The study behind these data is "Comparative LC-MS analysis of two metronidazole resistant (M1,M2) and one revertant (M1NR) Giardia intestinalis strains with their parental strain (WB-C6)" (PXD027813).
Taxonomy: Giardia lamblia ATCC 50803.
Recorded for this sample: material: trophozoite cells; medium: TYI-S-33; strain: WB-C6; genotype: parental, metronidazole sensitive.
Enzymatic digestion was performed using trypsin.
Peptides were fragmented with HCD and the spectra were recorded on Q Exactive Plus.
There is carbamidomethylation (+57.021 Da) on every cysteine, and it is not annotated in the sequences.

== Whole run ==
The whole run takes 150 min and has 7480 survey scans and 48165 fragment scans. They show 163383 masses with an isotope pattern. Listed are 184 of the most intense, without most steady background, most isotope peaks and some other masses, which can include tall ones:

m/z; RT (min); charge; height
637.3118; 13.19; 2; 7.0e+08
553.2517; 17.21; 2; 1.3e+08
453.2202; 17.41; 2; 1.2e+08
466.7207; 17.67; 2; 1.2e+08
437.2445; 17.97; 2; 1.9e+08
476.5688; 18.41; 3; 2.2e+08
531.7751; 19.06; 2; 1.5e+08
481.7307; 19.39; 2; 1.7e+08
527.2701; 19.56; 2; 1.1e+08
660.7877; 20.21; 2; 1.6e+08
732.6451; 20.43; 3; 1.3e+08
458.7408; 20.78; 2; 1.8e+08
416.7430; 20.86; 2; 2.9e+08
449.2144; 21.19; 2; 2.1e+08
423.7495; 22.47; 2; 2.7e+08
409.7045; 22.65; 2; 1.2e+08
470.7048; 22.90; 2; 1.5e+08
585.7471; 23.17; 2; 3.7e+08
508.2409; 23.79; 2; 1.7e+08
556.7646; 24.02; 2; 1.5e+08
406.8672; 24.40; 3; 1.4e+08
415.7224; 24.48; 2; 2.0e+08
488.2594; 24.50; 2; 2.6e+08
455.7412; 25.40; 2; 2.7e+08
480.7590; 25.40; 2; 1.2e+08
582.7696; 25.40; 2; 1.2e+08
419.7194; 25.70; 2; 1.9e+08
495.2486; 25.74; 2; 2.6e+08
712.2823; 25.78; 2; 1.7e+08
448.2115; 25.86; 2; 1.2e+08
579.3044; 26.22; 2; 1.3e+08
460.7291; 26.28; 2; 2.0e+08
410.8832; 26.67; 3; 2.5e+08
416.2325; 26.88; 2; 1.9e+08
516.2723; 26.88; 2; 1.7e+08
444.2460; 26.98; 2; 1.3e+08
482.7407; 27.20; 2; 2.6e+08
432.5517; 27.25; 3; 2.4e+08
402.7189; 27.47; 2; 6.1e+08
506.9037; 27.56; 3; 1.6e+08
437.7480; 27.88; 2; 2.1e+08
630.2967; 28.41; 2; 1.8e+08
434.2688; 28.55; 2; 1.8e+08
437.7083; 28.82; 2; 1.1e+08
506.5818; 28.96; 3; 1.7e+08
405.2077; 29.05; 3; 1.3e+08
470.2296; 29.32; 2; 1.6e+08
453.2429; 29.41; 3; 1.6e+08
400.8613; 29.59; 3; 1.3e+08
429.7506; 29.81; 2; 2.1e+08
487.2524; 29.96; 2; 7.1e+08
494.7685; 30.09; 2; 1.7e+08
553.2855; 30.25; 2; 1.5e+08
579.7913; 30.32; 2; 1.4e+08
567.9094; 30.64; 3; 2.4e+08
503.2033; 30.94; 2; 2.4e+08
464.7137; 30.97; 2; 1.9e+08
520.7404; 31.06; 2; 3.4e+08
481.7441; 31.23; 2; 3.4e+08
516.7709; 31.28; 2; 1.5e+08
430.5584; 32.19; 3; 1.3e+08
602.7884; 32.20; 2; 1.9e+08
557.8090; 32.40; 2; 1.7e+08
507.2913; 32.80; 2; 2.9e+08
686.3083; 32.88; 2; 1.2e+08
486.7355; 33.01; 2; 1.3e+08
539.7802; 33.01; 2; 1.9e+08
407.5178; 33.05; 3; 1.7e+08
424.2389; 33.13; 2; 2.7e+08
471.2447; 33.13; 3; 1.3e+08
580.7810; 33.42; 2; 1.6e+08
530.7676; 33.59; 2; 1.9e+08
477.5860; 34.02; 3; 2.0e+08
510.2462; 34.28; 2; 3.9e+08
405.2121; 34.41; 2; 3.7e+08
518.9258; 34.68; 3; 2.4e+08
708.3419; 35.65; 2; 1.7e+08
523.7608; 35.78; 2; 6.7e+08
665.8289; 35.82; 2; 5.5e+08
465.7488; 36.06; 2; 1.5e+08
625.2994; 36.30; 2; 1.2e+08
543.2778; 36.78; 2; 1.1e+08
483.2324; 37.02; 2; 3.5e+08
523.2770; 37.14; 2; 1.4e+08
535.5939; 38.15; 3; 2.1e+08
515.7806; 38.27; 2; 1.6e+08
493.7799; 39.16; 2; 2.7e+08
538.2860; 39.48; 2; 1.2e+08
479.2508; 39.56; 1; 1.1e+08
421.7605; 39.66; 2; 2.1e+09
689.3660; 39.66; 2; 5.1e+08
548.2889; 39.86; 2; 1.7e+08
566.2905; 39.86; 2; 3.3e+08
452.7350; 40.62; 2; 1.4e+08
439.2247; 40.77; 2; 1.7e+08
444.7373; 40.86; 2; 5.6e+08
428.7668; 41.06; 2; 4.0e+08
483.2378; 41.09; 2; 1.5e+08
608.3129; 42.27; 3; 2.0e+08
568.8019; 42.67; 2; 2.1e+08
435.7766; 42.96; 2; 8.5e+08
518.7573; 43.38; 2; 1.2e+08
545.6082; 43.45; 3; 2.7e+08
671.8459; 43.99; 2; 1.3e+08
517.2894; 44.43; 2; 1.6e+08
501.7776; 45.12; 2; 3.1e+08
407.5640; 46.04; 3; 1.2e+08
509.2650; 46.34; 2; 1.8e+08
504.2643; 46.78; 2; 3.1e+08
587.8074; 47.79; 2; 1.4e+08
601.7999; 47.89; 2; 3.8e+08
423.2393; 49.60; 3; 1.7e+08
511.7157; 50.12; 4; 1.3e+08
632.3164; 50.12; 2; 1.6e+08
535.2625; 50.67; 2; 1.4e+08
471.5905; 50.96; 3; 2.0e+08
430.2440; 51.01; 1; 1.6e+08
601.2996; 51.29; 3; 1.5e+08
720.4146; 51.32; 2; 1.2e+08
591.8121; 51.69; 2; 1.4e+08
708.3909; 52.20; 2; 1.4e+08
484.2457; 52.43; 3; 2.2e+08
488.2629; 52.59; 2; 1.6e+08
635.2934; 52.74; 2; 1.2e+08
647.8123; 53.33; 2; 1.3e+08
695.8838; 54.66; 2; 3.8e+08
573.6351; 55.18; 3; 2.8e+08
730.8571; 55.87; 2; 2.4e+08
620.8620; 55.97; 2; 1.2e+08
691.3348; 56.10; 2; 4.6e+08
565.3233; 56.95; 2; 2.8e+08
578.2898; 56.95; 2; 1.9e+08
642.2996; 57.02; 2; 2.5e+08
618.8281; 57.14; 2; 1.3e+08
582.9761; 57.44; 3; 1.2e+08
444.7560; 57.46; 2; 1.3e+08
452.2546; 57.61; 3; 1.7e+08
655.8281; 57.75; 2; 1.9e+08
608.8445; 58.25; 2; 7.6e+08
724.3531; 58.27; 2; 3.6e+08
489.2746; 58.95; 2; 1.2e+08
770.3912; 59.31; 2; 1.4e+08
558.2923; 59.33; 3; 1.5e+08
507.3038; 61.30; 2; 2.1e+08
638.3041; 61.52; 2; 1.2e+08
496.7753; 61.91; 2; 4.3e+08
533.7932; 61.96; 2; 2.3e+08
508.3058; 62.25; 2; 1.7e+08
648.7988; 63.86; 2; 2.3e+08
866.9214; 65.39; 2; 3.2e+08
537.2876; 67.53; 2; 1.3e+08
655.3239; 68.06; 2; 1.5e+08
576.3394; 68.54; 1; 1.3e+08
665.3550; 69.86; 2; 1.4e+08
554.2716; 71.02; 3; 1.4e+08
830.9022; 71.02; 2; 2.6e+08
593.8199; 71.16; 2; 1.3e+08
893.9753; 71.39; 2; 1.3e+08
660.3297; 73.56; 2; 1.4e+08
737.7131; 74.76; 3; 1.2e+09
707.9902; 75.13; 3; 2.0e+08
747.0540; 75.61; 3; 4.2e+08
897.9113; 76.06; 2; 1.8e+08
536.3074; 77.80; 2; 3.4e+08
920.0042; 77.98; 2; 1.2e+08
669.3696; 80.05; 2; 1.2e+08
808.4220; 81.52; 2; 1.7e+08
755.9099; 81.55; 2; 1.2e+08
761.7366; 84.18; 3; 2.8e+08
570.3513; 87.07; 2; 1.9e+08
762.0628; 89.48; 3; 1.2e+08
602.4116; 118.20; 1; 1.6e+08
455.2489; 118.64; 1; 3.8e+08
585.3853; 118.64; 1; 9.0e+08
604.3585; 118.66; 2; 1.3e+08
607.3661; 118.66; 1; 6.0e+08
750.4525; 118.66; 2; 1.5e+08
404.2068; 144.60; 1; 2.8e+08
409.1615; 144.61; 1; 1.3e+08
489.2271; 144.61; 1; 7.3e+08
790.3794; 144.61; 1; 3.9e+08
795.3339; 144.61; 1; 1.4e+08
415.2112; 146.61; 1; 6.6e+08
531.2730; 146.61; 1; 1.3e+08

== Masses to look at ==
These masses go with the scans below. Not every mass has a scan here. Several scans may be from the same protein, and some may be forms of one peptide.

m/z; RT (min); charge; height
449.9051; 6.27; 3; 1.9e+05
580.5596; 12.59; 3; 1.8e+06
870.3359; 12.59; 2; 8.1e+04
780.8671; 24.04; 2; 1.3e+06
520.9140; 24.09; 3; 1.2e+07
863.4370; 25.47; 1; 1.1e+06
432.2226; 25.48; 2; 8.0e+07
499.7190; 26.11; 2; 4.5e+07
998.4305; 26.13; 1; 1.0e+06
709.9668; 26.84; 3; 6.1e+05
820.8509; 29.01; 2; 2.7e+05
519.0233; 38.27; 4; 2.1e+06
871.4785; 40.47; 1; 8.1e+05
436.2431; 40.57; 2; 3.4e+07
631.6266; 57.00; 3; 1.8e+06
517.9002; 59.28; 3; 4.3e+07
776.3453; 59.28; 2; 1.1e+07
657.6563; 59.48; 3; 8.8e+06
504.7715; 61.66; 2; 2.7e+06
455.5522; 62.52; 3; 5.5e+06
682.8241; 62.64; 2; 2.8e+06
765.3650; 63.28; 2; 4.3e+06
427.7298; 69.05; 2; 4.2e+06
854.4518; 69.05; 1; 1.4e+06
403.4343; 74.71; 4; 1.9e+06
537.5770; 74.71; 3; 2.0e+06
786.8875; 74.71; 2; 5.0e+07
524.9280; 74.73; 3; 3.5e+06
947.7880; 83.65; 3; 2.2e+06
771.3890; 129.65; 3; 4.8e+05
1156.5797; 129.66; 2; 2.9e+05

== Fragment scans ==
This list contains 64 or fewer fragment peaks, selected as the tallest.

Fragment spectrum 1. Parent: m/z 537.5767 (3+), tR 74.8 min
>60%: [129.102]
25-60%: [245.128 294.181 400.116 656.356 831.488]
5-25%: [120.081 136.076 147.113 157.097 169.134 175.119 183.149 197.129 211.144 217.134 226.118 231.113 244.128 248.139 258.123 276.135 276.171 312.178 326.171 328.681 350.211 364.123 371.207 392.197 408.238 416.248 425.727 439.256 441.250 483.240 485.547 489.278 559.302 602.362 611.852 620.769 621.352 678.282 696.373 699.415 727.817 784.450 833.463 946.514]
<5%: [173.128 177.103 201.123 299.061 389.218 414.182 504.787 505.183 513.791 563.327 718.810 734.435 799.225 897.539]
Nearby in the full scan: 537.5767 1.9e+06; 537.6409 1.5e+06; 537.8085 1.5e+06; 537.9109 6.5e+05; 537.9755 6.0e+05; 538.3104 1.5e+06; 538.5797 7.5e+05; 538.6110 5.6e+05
Leading candidate: GVVDCDDLPLNISR with a calcium ion in place of two protons (+37.947 Da); the site is not settled [90%]
Identified fragments:
m/z 129.10: a2
m/z 157.10: b2
m/z 175.12: y1
m/z 350.21: y6(2+)
m/z 483.24: y8(2+)
m/z 485.55: y12(3+)
m/z 489.28: y4
m/z 602.36: y5
m/z 620.77: y10(2+)
m/z 678.28: y11(2+)
m/z 699.42: y6
m/z 718.81: y12-H2O(2+)
m/z 727.82: y12(2+)
m/z 799.23: b7

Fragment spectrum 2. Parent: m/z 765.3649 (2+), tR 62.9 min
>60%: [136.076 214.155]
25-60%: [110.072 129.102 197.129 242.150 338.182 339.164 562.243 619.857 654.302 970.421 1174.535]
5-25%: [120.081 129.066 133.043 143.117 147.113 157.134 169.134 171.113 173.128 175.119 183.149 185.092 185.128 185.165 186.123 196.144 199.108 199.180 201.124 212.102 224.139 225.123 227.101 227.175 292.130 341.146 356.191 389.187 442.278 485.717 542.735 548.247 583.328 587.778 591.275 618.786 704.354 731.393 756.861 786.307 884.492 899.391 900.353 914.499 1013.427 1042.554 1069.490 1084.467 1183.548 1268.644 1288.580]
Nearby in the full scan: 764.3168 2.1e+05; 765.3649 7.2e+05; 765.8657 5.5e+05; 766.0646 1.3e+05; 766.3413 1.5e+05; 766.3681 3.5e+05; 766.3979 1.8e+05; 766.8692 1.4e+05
Leading candidate: QINPSDYEGHLAVS [25%]; or other [75%]
Identified fragments:
m/z 110.07: immonium H
m/z 136.08: immonium Y
m/z 143.12: int(AV-CO)
m/z 157.13: int(LA-CO)
m/z 171.11: int(AV)
m/z 185.09: int(PS)
m/z 185.13: int(LA)
m/z 212.10: int(NP)
m/z 214.16: a2
m/z 224.14: b2-H2O
m/z 225.12: b2-NH3
m/z 242.15: b2
m/z 338.18: b3-H2O
m/z 339.16: b3-NH3
m/z 356.19: b3
m/z 562.24: b10-H2O(2+)
m/z 583.33: y6
m/z 587.78: y11(2+)
m/z 618.79: b11-H2O(2+)
m/z 654.30: b12-H2O(2+)
m/z 756.86: precursor-NH3(2+)
m/z 1174.54: y11
m/z 1288.58: y12

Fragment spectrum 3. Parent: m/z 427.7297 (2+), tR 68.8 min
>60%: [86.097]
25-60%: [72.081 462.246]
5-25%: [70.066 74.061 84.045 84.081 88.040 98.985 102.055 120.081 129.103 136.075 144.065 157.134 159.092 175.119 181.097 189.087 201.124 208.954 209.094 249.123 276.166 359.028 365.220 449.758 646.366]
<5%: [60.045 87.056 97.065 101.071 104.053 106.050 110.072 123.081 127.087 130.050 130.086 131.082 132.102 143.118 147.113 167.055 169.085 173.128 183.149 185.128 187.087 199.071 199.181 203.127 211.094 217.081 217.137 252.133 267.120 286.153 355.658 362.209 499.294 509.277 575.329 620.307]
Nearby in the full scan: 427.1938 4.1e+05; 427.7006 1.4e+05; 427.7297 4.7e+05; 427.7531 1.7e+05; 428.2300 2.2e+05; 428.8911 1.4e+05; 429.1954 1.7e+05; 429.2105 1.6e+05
Leading candidate: (pyro)-QPAIWTR [99%]
Identified fragments:
m/z 70.07: immonium P
m/z 74.06: immonium T
m/z 84.05: a1
m/z 86.10: immonium L/I
m/z 101.07: immonium Q
m/z 157.13: int(AI-CO)
m/z 159.09: immonium W
m/z 175.12: y1
m/z 181.10: a2
m/z 185.13: int(AI)
m/z 209.09: b2
m/z 252.13: a3
m/z 276.17: y2
m/z 462.25: y3
m/z 575.33: y4
m/z 646.37: y5

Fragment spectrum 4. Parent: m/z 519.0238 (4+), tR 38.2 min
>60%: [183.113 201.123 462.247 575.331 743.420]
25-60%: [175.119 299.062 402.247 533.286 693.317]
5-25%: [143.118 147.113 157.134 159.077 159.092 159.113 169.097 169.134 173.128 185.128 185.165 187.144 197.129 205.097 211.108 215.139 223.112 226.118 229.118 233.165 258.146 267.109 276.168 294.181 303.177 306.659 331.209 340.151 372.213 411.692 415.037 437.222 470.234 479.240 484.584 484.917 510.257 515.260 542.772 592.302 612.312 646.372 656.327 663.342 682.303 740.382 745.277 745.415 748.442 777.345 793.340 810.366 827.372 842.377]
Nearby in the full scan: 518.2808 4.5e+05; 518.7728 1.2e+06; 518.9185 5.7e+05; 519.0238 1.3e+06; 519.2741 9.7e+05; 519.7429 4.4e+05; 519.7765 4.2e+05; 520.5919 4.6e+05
Leading candidate: EVEVHEHVNKQPAIWTR with an M+1 precursor [90%]
Identified fragments:
m/z 157.13: int(AI-CO)
m/z 159.09: immonium W
m/z 169.10: int(PA)
m/z 175.12: y1
m/z 185.13: int(AI)
m/z 201.12: a2
m/z 211.11: b2-H2O
m/z 223.11: y3-NH3(2+)
m/z 226.12: int(QP)
m/z 229.12: b2
m/z 267.11: int(HE)
m/z 276.17: y2
m/z 340.15: b3-H2O
m/z 372.21: y6(2+)
m/z 462.25: y3
m/z 575.33: y4
m/z 592.30: b10-H2O(2+)
m/z 646.37: y5
m/z 656.33: b11-H2O(2+)
m/z 743.42: y6
m/z 842.38: b7-H2O

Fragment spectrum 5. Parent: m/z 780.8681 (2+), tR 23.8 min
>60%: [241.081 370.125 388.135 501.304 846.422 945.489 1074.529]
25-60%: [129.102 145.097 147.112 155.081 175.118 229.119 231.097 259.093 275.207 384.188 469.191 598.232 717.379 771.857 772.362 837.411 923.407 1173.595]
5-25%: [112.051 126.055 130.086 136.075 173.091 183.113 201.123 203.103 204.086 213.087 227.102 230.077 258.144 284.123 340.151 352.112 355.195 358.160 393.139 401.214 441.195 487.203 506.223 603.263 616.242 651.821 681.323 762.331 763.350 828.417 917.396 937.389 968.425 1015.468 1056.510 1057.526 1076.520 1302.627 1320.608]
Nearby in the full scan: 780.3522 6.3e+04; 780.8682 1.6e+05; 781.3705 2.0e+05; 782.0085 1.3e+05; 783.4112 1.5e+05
Leading candidate: EEEVEVESEPEKK [99%]
Identified fragments:
m/z 129.10: y1-H2O
m/z 130.09: y1-NH3
m/z 147.11: y1
m/z 201.12: int(EV-CO)
m/z 227.10: int(EP)
m/z 229.12: int(EV)
m/z 231.10: a2
m/z 241.08: b2-H2O
m/z 258.14: int(EK)
m/z 259.09: b2
m/z 275.21: y2
m/z 340.15: int(EEV-H2O)
m/z 355.20: int(PEK)
m/z 358.16: int(EEV)
m/z 370.13: b3-H2O
m/z 388.14: b3
m/z 469.19: b4-H2O
m/z 487.20: b4
m/z 501.30: y4
m/z 598.23: b5-H2O
m/z 616.24: b5
m/z 651.82: y11(2+)
m/z 717.38: y6
m/z 771.86: precursor-H2O(2+)
m/z 772.36: precursor-NH3(2+)
m/z 828.42: y7-H2O
m/z 846.42: y7
m/z 945.49: y8
m/z 1056.51: y9-H2O
m/z 1074.53: y9
m/z 1173.60: y10
m/z 1302.63: y11

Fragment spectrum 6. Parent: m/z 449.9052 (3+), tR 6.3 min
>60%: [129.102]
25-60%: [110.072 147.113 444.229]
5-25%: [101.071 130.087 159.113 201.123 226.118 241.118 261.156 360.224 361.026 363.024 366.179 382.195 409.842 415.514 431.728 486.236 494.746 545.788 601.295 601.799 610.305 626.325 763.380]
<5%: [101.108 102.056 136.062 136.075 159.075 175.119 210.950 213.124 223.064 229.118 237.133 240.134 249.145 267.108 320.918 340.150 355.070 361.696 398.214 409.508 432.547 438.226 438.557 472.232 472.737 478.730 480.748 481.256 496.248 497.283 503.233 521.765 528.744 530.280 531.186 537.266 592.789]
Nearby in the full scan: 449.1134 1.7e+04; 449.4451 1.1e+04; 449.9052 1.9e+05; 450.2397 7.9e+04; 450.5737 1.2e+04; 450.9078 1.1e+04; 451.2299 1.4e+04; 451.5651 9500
Leading candidate: KEVEVHEHVNK [99%]
Identified fragments:
m/z 101.11: a1
m/z 102.06: immonium E
m/z 110.07: immonium H
m/z 129.10: y1-H2O
m/z 130.09: y1-NH3
m/z 147.11: y1
m/z 201.12: int(EV-CO)
m/z 229.12: int(EV)
m/z 237.13: int(VH)
m/z 240.13: b2-H2O
m/z 241.12: b2-NH3
m/z 249.15: y4(2+)
m/z 261.16: y2
m/z 267.11: int(HE)
m/z 360.22: y3
m/z 361.70: b6(2+)
m/z 366.18: int(EVH)
m/z 382.20: y6(2+)
m/z 431.73: y7(2+)
m/z 444.23: precursor-NH3(3+)
m/z 486.24: b8-NH3(2+)
m/z 494.75: b8(2+)
m/z 496.25: y8(2+)
m/z 497.28: y4
m/z 503.23: int(VHEH)
m/z 537.27: y9-NH3(2+)
m/z 545.79: y9(2+)
m/z 592.79: b10-NH3(2+)
m/z 601.30: b10(2+)
m/z 601.80: y10-NH3(2+)
m/z 610.31: y10(2+)
m/z 626.33: y5
m/z 763.38: y6

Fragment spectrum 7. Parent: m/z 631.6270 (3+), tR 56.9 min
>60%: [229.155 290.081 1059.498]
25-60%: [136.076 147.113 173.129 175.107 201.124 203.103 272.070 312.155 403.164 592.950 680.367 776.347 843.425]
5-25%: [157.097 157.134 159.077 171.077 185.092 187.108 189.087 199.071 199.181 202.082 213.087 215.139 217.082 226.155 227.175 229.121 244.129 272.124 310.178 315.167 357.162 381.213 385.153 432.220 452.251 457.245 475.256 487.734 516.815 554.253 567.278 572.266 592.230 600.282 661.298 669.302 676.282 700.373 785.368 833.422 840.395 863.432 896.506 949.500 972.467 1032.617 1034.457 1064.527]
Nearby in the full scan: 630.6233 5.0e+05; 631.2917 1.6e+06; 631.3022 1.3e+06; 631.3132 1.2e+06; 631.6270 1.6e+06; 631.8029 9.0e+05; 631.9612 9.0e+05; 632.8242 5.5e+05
Leading candidate: DPKDVTEDEYKDFYK with an M+1 precursor [99%]
Identified fragments:
m/z 136.08: immonium Y
m/z 147.11: y1
m/z 185.09: a2
m/z 213.09: b2
m/z 310.18: y2
m/z 432.22: y6(2+)
m/z 457.25: y3
m/z 487.73: y7-H2O(2+)
m/z 554.25: y8(2+)
m/z 572.27: y4
m/z 592.95: y14(3+)
m/z 669.30: y10(2+)
m/z 700.37: y5
m/z 776.35: y12(2+)
m/z 785.37: b7
m/z 840.40: y13(2+)
m/z 863.43: y6

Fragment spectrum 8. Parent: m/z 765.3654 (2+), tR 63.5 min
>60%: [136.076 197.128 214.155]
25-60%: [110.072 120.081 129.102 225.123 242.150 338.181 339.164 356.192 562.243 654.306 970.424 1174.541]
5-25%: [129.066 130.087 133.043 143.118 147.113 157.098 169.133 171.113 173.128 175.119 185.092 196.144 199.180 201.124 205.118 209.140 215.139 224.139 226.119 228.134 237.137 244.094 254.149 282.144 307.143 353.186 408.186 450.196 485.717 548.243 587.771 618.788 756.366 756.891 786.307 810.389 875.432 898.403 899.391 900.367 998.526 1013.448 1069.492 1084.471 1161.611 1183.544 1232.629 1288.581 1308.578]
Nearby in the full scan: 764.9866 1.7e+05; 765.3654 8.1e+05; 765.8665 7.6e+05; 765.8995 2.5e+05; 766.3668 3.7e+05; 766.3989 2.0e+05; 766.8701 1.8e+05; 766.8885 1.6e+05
Leading candidate: QINPSDYEGHLAVS [55%]; or other [45%]
Identified fragments:
m/z 110.07: immonium H
m/z 136.08: immonium Y
m/z 143.12: int(AV-CO)
m/z 157.10: int(PS-CO)
m/z 171.11: int(AV)
m/z 185.09: int(PS)
m/z 205.12: y2
m/z 214.16: a2
m/z 224.14: b2-H2O
m/z 225.12: b2-NH3
m/z 228.13: int(IN)
m/z 242.15: b2
m/z 338.18: b3-H2O
m/z 339.16: b3-NH3
m/z 356.19: b3
m/z 562.24: b10-H2O(2+)
m/z 587.77: y11(2+)
m/z 618.79: b11-H2O(2+)
m/z 654.31: b12-H2O(2+)
m/z 756.37: precursor-H2O(2+)
m/z 875.43: y8
m/z 1174.54: y11
m/z 1288.58: y12
m/z 1308.58: b12-NH3

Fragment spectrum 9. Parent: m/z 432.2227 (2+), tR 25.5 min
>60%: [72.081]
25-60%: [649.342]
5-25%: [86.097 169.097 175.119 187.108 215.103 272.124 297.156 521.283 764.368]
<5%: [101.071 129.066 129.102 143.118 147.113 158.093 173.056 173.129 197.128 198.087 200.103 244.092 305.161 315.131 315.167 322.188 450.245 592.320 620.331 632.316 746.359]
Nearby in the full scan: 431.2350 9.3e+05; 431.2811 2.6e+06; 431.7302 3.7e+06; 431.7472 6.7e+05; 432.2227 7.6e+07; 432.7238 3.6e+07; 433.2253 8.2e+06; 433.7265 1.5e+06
Leading candidate: VDGAAQFR [99%]
Identified fragments:
m/z 72.08: immonium V
m/z 101.07: immonium Q
m/z 129.07: int(GA)
m/z 158.09: y1-NH3
m/z 173.06: int(DG)
m/z 175.12: y1
m/z 187.11: a2
m/z 200.10: int(AQ)
m/z 215.10: b2
m/z 244.09: int(DGA)
m/z 272.12: b3
m/z 305.16: y2-NH3
m/z 315.13: int(DGAA)
m/z 322.19: y2
m/z 450.25: y3
m/z 521.28: y4
m/z 592.32: y5
m/z 632.32: y6-NH3
m/z 649.34: y6
m/z 746.36: y7-H2O
m/z 764.37: y7

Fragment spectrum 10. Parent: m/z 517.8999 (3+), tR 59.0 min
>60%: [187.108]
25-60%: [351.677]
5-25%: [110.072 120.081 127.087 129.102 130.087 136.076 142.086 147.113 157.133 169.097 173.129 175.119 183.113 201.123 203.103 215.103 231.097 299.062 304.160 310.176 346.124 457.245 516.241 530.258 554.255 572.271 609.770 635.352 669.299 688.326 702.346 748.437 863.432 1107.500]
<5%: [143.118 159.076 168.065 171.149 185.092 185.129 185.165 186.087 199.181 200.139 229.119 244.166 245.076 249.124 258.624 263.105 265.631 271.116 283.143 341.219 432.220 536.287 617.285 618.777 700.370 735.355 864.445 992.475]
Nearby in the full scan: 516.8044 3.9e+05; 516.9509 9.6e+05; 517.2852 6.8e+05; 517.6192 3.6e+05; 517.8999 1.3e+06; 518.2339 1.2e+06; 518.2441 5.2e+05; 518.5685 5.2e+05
Leading candidate: DVTEDEYKDFYK [99%]
Identified fragments:
m/z 120.08: immonium F
m/z 129.10: y1-H2O
m/z 130.09: y1-NH3
m/z 136.08: immonium Y
m/z 147.11: y1
m/z 173.13: int(VT-CO)
m/z 183.11: int(VT-H2O)
m/z 187.11: a2
m/z 201.12: int(VT)
m/z 203.10: int(TE-CO)
m/z 215.10: b2
m/z 231.10: int(TE)
m/z 245.08: int(ED)
m/z 263.11: int(DF)
m/z 310.18: y2
m/z 346.12: int(TED)
m/z 432.22: y6(2+)
m/z 457.25: y3
m/z 554.26: y8(2+)
m/z 572.27: y4
m/z 609.77: y9-H2O(2+)
m/z 618.78: y9(2+)
m/z 669.30: y10(2+)
m/z 700.37: y5
m/z 863.43: y6
m/z 992.48: y7
m/z 1107.50: y8
Probable second peptide in the scan: AIHDVVLIATPDER (3+), giving y1 175.12, b2 185.13, y2 304.16, y4 516.24, b5 536.29, y5 617.29, b6 635.35, y6 688.33, b7 748.44

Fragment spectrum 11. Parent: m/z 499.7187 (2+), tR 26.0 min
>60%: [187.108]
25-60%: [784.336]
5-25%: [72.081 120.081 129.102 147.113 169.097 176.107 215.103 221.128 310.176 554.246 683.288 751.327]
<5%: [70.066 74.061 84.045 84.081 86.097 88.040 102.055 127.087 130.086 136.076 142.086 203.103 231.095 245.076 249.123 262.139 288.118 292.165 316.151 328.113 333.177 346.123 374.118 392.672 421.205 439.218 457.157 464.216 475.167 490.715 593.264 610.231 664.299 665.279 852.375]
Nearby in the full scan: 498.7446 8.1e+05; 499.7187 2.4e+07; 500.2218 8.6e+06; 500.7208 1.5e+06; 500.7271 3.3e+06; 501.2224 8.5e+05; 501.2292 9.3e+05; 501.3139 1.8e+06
Relative to scan 10, this peptide measures about 553.26 Da lighter. Recurring here: scan 10's b2, y1 and y2. Shifted by that mass, divided by the ion's charge: that scan's y7 to 439.22 (y3 here), y8 to 554.25 (y4 here), y10(2+) to 392.67 (y6(2+) here).
Leading candidate: DVTEDEYK [99%]
Identified fragments:
m/z 72.08: immonium V
m/z 74.06: immonium T
m/z 84.05: immonium E-H2O
m/z 84.08: immonium K-NH3
m/z 88.04: a1
m/z 102.06: immonium E
m/z 129.10: y1-H2O
m/z 130.09: y1-NH3
m/z 136.08: immonium Y
m/z 147.11: y1
m/z 187.11: a2
m/z 215.10: b2
m/z 245.08: int(ED)
m/z 292.17: y2-H2O
m/z 310.18: y2
m/z 316.15: b3
m/z 328.11: int(TED-H2O)
m/z 346.12: int(TED)
m/z 374.12: int(EDE)
m/z 392.67: y6(2+)
m/z 421.21: y3-H2O
m/z 439.22: y3
m/z 475.17: int(TEDE)
m/z 490.72: precursor-H2O(2+)
m/z 554.25: y4
m/z 665.28: y5-H2O
m/z 683.29: y5
m/z 784.34: y6

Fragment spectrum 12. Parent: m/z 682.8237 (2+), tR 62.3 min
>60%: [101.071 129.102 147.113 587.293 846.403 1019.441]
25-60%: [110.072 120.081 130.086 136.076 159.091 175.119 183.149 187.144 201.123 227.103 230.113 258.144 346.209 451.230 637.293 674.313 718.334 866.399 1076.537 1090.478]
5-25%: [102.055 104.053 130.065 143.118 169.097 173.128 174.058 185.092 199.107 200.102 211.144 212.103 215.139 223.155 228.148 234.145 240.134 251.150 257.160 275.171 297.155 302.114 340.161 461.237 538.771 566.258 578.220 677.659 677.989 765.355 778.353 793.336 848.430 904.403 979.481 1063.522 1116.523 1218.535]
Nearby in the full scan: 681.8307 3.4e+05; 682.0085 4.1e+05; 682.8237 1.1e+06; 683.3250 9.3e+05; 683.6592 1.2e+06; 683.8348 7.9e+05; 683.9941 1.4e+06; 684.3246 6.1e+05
Leading candidate: RAPFDMWDAQK [99%]
Identified fragments:
m/z 101.07: immonium Q
m/z 104.05: immonium M
m/z 120.08: immonium F
m/z 129.10: y1-H2O
m/z 130.09: y1-NH3
m/z 147.11: y1
m/z 159.09: immonium W
m/z 228.15: b2
m/z 257.16: y2-H2O
m/z 258.14: y2-NH3
m/z 275.17: y2
m/z 346.21: y3
m/z 461.24: y4
m/z 587.29: b5
m/z 674.31: precursor-NH3(2+)
m/z 718.33: b6
m/z 778.35: y6
m/z 1019.44: b8
m/z 1090.48: b9
m/z 1218.54: b10

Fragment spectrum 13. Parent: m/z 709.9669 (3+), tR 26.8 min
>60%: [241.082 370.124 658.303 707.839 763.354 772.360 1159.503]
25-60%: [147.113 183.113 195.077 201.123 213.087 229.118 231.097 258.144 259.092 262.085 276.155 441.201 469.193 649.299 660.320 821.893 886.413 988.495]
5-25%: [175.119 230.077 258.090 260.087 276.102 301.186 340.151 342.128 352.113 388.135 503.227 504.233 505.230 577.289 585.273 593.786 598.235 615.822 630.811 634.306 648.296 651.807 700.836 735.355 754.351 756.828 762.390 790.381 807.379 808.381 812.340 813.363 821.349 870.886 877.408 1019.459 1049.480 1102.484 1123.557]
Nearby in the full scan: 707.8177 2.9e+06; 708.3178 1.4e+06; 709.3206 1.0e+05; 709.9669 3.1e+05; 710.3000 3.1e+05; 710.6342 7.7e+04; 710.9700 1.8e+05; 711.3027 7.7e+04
Against scan 5, this peptide measures about 567.16 Da heavier. Shared peaks include that scan's b2, b3 and y1.
Leading candidate: EEEVEVES(ph)EPEKKDDEK [95%]
Identified fragments:
m/z 147.11: y1
m/z 201.12: int(EV-CO)
m/z 229.12: int(EV)
m/z 231.10: a2
m/z 241.08: b2-H2O
m/z 258.14: y2-H2O
m/z 259.09: b2
m/z 276.16: y2
m/z 370.12: b3-H2O
m/z 388.14: b3
m/z 469.19: b4-H2O
m/z 593.79: y10-H3PO4(2+)
m/z 598.24: b5-H2O
m/z 634.31: y5
m/z 658.30: y11-H3PO4(2+)
m/z 707.84: y12-H3PO4(2+)
m/z 756.83: y12(2+)
m/z 772.36: y13-H3PO4(2+)
m/z 812.34: y13-H2O(2+)
m/z 821.35: y13(2+)
m/z 821.89: y14-H3PO4(2+)
m/z 870.89: y14(2+)
m/z 886.41: y15-H3PO4(2+)
m/z 988.50: y8

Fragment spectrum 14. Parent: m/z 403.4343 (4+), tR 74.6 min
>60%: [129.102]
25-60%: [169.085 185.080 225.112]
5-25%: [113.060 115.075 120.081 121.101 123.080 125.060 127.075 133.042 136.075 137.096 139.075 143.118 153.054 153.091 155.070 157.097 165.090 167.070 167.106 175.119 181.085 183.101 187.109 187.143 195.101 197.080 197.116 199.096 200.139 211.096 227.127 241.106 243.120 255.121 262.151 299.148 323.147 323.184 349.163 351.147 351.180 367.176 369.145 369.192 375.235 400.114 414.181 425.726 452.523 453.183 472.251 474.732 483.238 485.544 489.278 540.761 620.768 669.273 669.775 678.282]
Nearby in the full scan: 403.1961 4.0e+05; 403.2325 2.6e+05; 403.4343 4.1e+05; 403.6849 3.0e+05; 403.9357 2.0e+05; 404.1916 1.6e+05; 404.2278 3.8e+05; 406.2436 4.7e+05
The same neutral mass and time as scan 1, whose b2, y4, y8(2+), y10(2+), y11(2+) and y12(3+) recur. So this is probably the same peptide, though this scan can't settle it alone.
Leading candidate: unidentified

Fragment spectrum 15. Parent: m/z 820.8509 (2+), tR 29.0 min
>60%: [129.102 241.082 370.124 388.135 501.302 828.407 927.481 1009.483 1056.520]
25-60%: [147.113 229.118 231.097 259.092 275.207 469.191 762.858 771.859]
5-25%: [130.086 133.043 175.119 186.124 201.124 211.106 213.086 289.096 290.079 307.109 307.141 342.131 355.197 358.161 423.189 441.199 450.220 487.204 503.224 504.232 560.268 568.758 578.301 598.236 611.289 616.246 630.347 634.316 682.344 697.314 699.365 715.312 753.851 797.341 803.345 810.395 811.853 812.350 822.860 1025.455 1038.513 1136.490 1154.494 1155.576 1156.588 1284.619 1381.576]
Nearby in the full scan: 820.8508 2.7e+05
Against scan 5, this peptide measures about 79.97 Da heavier. The peaks in common include scan 5's b2, b3, b4, b5, y1, y2 and y4. Moved by the same mass: scan 5's y6 to 797.34, y8 to 1025.46, y9 to 1154.49.
Leading candidate: EEEVEVES(ph)EPEKK [99%]
Identified fragments:
m/z 129.10: y1-H2O
m/z 130.09: y1-NH3
m/z 147.11: y1
m/z 201.12: int(EV-CO)
m/z 211.11: int(EV-H2O)
m/z 229.12: int(EV)
m/z 231.10: a2
m/z 241.08: b2-H2O
m/z 259.09: b2
m/z 275.21: y2
m/z 355.20: int(PEK)
m/z 358.16: int(EEV)
m/z 370.12: b3-H2O
m/z 388.14: b3
m/z 469.19: b4-H2O
m/z 487.20: b4
m/z 501.30: y4
m/z 578.30: y10-H3PO4(2+)
m/z 598.24: b5-H2O
m/z 616.25: b5
m/z 630.35: y5
m/z 699.37: y6-H3PO4
m/z 715.31: b6
m/z 771.86: precursor-H3PO4(2+)
m/z 797.34: y6
m/z 811.85: precursor-H2O(2+)
m/z 812.35: precursor-H2O(2+) M+1
m/z 828.41: y7-H3PO4
m/z 927.48: y8-H3PO4
m/z 1025.46: y8
m/z 1056.52: y9-H3PO4
m/z 1136.49: y9-H2O
m/z 1154.49: y9

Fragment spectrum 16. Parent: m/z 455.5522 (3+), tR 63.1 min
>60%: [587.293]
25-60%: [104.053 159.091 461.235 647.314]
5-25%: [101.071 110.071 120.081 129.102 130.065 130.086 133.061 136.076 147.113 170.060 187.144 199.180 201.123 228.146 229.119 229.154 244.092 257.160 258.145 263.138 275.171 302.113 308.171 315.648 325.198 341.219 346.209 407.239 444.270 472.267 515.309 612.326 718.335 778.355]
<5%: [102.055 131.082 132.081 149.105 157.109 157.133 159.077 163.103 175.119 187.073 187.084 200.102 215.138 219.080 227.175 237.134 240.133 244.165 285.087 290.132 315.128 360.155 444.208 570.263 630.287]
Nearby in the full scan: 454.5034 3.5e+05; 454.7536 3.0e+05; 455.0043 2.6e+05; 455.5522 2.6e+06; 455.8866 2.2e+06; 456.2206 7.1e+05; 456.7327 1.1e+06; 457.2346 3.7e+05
Same neutral mass as scan 12, at another charge. The peaks in common include that scan's b2, b5, b6, y1, y2, y3, y4 and y6.
Leading candidate: RAPFDMWDAQK [99%]
Identified fragments:
m/z 101.07: immonium Q
m/z 104.05: immonium M
m/z 120.08: immonium F
m/z 129.10: y1-H2O
m/z 130.09: y1-NH3
m/z 147.11: y1
m/z 159.08: int(DA-CO)
m/z 159.09: immonium W
m/z 163.10: b3(2+)
m/z 187.07: int(DA)
m/z 200.10: int(AQ)
m/z 228.15: b2
m/z 257.16: y2-H2O
m/z 258.15: y2-NH3
m/z 275.17: y2
m/z 302.11: int(WD)
m/z 308.17: b3-NH3
m/z 315.13: int(DAQ)
m/z 315.65: y5-NH3(2+)
m/z 325.20: b3
m/z 346.21: y3
m/z 360.16: int(PFD)
m/z 444.21: y4-NH3
m/z 444.27: a4
m/z 461.24: y4
m/z 472.27: b4
m/z 570.26: b5-NH3
m/z 587.29: b5
m/z 630.29: y5-NH3
m/z 647.31: y5
m/z 718.34: b6
m/z 778.36: y6

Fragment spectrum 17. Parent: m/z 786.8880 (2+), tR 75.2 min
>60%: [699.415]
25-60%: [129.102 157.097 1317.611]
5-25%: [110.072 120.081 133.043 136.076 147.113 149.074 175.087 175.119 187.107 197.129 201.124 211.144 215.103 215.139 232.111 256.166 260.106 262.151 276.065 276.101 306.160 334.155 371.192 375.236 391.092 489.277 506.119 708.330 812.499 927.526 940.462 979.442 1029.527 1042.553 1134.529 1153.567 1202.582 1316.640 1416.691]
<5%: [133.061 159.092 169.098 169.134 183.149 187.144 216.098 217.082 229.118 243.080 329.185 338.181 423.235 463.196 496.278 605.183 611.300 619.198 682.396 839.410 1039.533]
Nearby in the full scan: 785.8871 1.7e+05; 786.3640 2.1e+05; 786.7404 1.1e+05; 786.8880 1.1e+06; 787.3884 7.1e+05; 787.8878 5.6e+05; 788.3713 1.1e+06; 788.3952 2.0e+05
Against scan 1, this peptide measures about 37.95 Da lighter. Recurring here: scan 1's b2, y1, y4 and y6.
Leading candidate: GVVDCDDLPLNISR [99%]
Identified fragments:
m/z 129.10: a2
m/z 133.04: immonium C(cam)
m/z 157.10: b2
m/z 175.12: y1
m/z 183.15: int(LP-CO)
m/z 187.11: int(VD-CO)
m/z 201.12: int(IS)
m/z 211.14: int(LP)
m/z 215.10: int(VD)
m/z 229.12: int(DL)
m/z 256.17: b3
m/z 262.15: y2
m/z 276.07: int(DC)
m/z 371.19: b4
m/z 375.24: y3
m/z 391.09: int(DCD)
m/z 489.28: y4
m/z 506.12: int(DCDD)
m/z 699.42: y6
m/z 812.50: y7
m/z 927.53: y8
m/z 1042.55: y9
m/z 1202.58: y10
m/z 1317.61: y11
m/z 1416.69: y12

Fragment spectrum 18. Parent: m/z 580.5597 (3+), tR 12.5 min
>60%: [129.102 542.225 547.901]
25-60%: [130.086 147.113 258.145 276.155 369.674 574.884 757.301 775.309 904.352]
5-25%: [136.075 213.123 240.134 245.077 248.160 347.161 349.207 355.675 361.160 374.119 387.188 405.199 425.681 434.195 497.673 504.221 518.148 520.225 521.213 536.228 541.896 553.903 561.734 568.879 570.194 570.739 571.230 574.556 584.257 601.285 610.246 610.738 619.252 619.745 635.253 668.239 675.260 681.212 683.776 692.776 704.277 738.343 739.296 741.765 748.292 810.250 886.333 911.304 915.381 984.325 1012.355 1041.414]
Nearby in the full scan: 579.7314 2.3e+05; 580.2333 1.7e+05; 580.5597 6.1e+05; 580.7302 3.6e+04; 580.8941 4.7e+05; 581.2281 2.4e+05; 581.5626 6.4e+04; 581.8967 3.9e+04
Leading candidate: KEDEVHEAS(ph)DDEEK [98%]
Identified fragments:
m/z 129.10: y1-H2O
m/z 130.09: y1-NH3
m/z 147.11: y1
m/z 240.13: b2-H2O
m/z 245.08: int(ED)
m/z 258.15: b2
m/z 276.16: y2
m/z 361.16: b6-NH3(2+)
m/z 369.67: b6(2+)
m/z 374.12: int(EDE)
m/z 387.19: y3-H2O
m/z 405.20: y3
m/z 425.68: b7-NH3(2+)
m/z 434.20: b7(2+)
m/z 504.22: b9-H3PO4(2+)
m/z 520.23: y4
m/z 521.21: y9-H3PO4(2+)
m/z 547.90: precursor-H3PO4(3+)
m/z 561.73: b10-H3PO4(2+)
m/z 570.19: y9(2+)
m/z 570.74: y10-H3PO4(2+)
m/z 574.56: precursor-H2O(3+)
m/z 574.88: precursor-NH3(3+)
m/z 584.26: b5-NH3
m/z 601.29: b5
m/z 619.25: b11-H3PO4(2+)
m/z 635.25: y5
m/z 668.24: b11(2+)
m/z 683.78: b12-H3PO4(2+)
m/z 692.78: y12-H3PO4(2+)
m/z 704.28: y6-H3PO4
m/z 738.34: b6
m/z 741.77: y12(2+)
m/z 748.29: b13-H3PO4(2+)
m/z 757.30: y13-H3PO4(2+)
m/z 775.31: y7-H3PO4
m/z 904.35: y8-H3PO4
m/z 984.33: y8-H2O
m/z 1041.41: y9-H3PO4

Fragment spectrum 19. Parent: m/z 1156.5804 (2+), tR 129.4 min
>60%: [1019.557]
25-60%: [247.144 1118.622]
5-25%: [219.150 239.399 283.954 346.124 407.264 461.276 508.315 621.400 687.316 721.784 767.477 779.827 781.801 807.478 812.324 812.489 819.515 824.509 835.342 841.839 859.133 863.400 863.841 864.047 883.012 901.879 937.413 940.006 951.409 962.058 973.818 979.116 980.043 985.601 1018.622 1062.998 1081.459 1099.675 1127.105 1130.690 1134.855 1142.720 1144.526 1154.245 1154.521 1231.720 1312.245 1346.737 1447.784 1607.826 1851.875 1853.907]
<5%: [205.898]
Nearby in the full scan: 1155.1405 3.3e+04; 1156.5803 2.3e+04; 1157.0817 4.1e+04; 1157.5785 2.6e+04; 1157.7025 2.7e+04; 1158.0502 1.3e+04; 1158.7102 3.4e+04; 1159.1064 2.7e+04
Leading candidate: VFITDECTDIVPDWLTFLK [99%]
Identified fragments:
m/z 219.15: a2
m/z 247.14: b2
m/z 346.12: int(TDE)
m/z 407.26: y3
m/z 461.28: b4
m/z 508.32: y4
m/z 621.40: y5
m/z 807.48: y6
m/z 1019.56: y8
m/z 1081.46: b9
m/z 1118.62: y9
m/z 1231.72: y10
m/z 1346.74: y11
m/z 1447.78: y12
m/z 1607.83: y13
m/z 1851.88: y15

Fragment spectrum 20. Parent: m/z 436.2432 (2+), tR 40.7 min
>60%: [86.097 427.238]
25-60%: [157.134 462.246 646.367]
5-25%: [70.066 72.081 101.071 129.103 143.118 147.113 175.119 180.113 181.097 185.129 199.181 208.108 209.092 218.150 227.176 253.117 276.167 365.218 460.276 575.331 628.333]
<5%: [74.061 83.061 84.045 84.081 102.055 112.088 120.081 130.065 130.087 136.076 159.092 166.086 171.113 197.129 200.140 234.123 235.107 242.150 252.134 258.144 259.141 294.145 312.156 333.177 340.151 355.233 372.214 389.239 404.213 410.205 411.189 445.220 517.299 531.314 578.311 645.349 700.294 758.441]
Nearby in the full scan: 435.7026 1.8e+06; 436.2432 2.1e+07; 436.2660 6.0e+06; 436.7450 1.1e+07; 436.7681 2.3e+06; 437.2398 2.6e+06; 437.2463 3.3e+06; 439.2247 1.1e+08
Compared with scan 3, this peptide measures about 17.03 Da heavier. Recurring here: scan 3's y1, y2, y3, y4 and y5.
Leading candidate: QPAIWTR [99%]
Identified fragments:
m/z 70.07: immonium P
m/z 74.06: immonium T
m/z 84.05: immonium Q-NH3
m/z 86.10: immonium L/I
m/z 101.07: a1
m/z 112.09: immonium R-NH3
m/z 157.13: int(AI-CO)
m/z 159.09: immonium W
m/z 175.12: y1
m/z 185.13: int(AI)
m/z 208.11: b2-H2O
m/z 209.09: b2-NH3
m/z 259.14: y2-NH3
m/z 276.17: y2
m/z 372.21: y6(2+)
m/z 427.24: precursor-H2O(2+)
m/z 445.22: y3-NH3
m/z 462.25: y3
m/z 575.33: y4
m/z 578.31: b5-H2O
m/z 646.37: y5
Probable second peptide in the scan: LLQIADAK (2+), giving y1 147.11, y2 218.15, b2 227.18, y3 333.18, b3 355.23, y4 404.21, y5 517.30, y7 758.44

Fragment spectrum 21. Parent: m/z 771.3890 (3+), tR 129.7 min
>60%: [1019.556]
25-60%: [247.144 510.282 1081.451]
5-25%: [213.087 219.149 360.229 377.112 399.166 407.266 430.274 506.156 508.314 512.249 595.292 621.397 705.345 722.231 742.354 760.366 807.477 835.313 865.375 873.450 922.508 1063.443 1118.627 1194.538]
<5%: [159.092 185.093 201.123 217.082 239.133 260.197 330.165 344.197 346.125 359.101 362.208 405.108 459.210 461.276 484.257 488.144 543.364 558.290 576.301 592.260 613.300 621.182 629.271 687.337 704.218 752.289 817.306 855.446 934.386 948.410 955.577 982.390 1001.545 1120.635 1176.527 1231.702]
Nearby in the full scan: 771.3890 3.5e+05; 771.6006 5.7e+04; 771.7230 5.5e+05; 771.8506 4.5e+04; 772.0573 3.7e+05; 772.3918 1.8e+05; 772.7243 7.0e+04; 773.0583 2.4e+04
Same neutral mass as scan 19, in a different charge state and at about the same time. Shared peaks include that scan's b9, y3, y4, y5, y6, y8, y9 and y10.
Leading candidate: VFITDECTDIVPDWLTFLK [99%]
Identified fragments:
m/z 159.09: immonium W
m/z 185.09: int(PD-CO)
m/z 213.09: int(PD)
m/z 217.08: int(TD)
m/z 219.15: a2
m/z 247.14: b2
m/z 260.20: y2
m/z 330.17: int(ITD)
m/z 344.20: int(FIT-H2O)
m/z 346.13: int(TDE)
m/z 359.10: int(CTD-H2O)
m/z 360.23: b3
m/z 362.21: int(FIT)
m/z 377.11: int(CTD)
m/z 399.17: int(PDW)
m/z 405.11: int(DEC)
m/z 407.27: y3
m/z 459.21: int(ITDE)
m/z 461.28: b4
m/z 506.16: int(TDEC)
m/z 508.31: y4
m/z 510.28: y8(2+)
m/z 512.25: int(PDWL)
m/z 558.29: b5-H2O
m/z 576.30: b5
m/z 613.30: int(PDWLT)
m/z 621.40: y5
m/z 687.34: b6-H2O
m/z 705.35: b6
m/z 760.37: int(PDWLTF)
m/z 807.48: y6
m/z 865.38: b7
m/z 922.51: y7
m/z 948.41: b8-H2O
m/z 1001.55: y8-H2O
m/z 1019.56: y8
m/z 1063.44: b9-H2O
m/z 1081.45: b9
m/z 1118.63: y9
m/z 1176.53: b10-H2O
m/z 1194.54: b10
m/z 1231.70: y10

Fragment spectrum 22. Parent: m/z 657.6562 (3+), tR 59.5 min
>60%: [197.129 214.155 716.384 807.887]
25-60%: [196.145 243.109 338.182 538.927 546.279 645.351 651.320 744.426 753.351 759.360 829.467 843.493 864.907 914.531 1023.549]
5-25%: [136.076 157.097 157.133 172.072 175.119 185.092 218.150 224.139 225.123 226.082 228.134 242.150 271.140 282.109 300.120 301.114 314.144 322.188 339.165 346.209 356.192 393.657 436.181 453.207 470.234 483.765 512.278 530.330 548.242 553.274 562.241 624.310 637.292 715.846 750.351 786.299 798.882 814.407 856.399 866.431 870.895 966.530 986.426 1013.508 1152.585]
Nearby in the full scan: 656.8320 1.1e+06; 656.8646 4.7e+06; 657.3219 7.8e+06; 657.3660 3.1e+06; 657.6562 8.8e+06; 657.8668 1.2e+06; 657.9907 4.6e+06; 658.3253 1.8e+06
Leading candidate: QINPSDYEGHLAVSHFR with an M+1 precursor [99%]
Identified fragments:
m/z 136.08: immonium Y
m/z 157.10: int(PS-CO)
m/z 175.12: y1
m/z 185.09: int(PS)
m/z 214.16: a2
m/z 224.14: b2-H2O
m/z 225.12: b2-NH3
m/z 228.13: int(IN)
m/z 242.15: b2
m/z 282.11: int(PSD-H2O)
m/z 300.12: int(PSD)
m/z 322.19: y2
m/z 338.18: b3-H2O
m/z 339.17: b3-NH3
m/z 356.19: b3
m/z 483.77: y8(2+)
m/z 512.28: y9(2+)
m/z 538.93: y14(3+)
m/z 546.28: y4
m/z 562.24: b10-H2O(2+)
m/z 637.29: b6-H2O
m/z 645.35: y5
m/z 651.32: precursor-H2O(3+)
m/z 715.85: y12(2+)
m/z 716.38: y6
m/z 750.35: y13-H2O(2+)
m/z 759.36: y13(2+)
m/z 798.88: y14-H2O(2+)
m/z 807.89: y14(2+)
m/z 829.47: y7
m/z 856.40: y15-NH3(2+)
m/z 864.91: y15(2+)
m/z 966.53: y8
m/z 986.43: b9-H2O
m/z 1023.55: y9
m/z 1152.59: y10

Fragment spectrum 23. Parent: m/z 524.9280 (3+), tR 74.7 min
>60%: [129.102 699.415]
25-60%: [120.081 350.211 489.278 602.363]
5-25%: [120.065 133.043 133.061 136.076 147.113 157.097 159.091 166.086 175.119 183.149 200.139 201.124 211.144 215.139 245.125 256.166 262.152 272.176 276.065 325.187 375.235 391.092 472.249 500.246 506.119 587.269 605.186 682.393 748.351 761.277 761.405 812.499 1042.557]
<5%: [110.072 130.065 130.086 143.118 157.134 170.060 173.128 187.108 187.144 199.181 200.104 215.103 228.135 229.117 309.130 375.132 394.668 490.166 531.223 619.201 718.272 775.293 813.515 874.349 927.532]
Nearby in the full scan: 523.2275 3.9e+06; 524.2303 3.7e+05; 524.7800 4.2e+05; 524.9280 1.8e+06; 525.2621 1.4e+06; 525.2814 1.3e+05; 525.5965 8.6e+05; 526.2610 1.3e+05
The same neutral mass as scan 17, at another charge. Recurring here: scan 17's y1, y2, y3, y4, y6, y7, y8 and y9.
Leading candidate: GVVDCDDLPLNISR [99%]
Identified fragments:
m/z 129.10: a2
m/z 133.04: immonium C(cam)
m/z 157.10: b2
m/z 173.13: int(IS-CO)
m/z 175.12: y1
m/z 183.15: int(LP-CO)
m/z 187.11: int(VD-CO)
m/z 200.14: int(LN-CO)
m/z 201.12: int(IS)
m/z 211.14: int(LP)
m/z 215.10: int(VD)
m/z 228.14: int(LN)
m/z 229.12: int(DL)
m/z 245.13: y2-NH3
m/z 256.17: b3
m/z 262.15: y2
m/z 276.07: int(DC)
m/z 325.19: int(PLN)
m/z 350.21: y6(2+)
m/z 375.13: int(VDC)
m/z 375.24: y3
m/z 391.09: int(DCD)
m/z 472.25: y4-NH3
m/z 489.28: y4
m/z 506.12: int(DCDD)
m/z 531.22: b5
m/z 602.36: y5
m/z 682.39: y6-NH3
m/z 699.42: y6
m/z 761.28: b7
m/z 812.50: y7
m/z 927.53: y8
m/z 1042.56: y9

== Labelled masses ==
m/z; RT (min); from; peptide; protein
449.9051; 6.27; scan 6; KEVEVHEHVNK; Heat shock protein 90 (A0A644F9H9)
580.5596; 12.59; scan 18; KEDEVHEAS(ph)DDEEK; Heat shock protein 90 (A0A644F9H9)
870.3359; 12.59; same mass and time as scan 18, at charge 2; KEDEVHEAS(ph)DDEEK; Heat shock protein 90 (A0A644F9H9)
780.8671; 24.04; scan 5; EEEVEVESEPEKK; Heat shock protein 90 (A0A644F9H9)
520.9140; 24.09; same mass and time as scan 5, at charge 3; EEEVEVESEPEKK; Heat shock protein 90 (A0A644F9H9)
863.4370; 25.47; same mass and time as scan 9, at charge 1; VDGAAQFR; Heat shock protein 90 (A0A644F9H9)
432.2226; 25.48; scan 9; VDGAAQFR; Heat shock protein 90 (A0A644F9H9)
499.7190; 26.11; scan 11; DVTEDEYK; Heat shock protein 90 (A0A644F9H9)
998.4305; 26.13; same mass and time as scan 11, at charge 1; DVTEDEYK; Heat shock protein 90 (A0A644F9H9)
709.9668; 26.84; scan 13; EEEVEVES(ph)EPEKKDDEK; Heat shock protein 90 (A0A644F9H9)
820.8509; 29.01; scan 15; EEEVEVES(ph)EPEKK; Heat shock protein 90 (A0A644F9H9)
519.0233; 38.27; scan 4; EVEVHEHVNKQPAIWTR with an M+1 precursor; Heat shock protein 90 (A0A644F9H9)
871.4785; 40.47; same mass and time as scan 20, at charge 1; QPAIWTR; Heat shock protein 90 (A0A644F9H9)
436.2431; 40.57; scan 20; QPAIWTR; Heat shock protein 90 (A0A644F9H9)
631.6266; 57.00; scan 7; DPKDVTEDEYKDFYK with an M+1 precursor; Heat shock protein 90 (A0A644F9H9)
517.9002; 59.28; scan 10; DVTEDEYKDFYK; Heat shock protein 90 (A0A644F9H9)
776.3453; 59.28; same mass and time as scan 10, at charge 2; DVTEDEYKDFYK; Heat shock protein 90 (A0A644F9H9)
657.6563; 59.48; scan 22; QINPSDYEGHLAVSHFR with an M+1 precursor; Heat shock protein 90 (A0A644F9H9)
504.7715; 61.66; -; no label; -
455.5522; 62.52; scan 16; RAPFDMWDAQK; Heat shock protein 90 (A0A644F9H9)
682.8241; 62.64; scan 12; RAPFDMWDAQK; Heat shock protein 90 (A0A644F9H9)
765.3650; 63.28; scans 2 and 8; QINPSDYEGHLAVS (uncertain); Heat shock protein 90 (A0A644F9H9), if the peptide is right
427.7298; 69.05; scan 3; (pyro)-QPAIWTR; Heat shock protein 90 (A0A644F9H9)
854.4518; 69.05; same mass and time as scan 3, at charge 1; (pyro)-QPAIWTR; Heat shock protein 90 (A0A644F9H9)
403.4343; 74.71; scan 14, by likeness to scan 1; GVVDCDDLPLNISR with a calcium ion in place of two protons (+37.947 Da); the site is not settled; Heat shock protein 90 (A0A644F9H9)
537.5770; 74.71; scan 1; GVVDCDDLPLNISR + a calcium ion in place of two protons (+37.947 Da) (site open); Heat shock protein 90 (A0A644F9H9)
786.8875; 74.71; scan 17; GVVDCDDLPLNISR; Heat shock protein 90 (A0A644F9H9)
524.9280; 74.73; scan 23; GVVDCDDLPLNISR; Heat shock protein 90 (A0A644F9H9)
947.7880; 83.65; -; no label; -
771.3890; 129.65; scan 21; VFITDECTDIVPDWLTFLK; Heat shock protein 90 (A0A644F9H9)
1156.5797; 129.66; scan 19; VFITDECTDIVPDWLTFLK; Heat shock protein 90 (A0A644F9H9)

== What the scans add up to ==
- Scans 1, 3, 4, 5, 6, 7, 9, 10, 11, 12, 13, 15, 16, 17, 18, 19, 20, 21, 22 and 23: 14 peptides of Heat shock protein 90 (GL50803_0098054, A0A644F9H9). These scans cover residues 215-231, 237-250, 260-317, 325-335 and 347-379 of its 704 residues. Scans 2 and 8 may belong here too.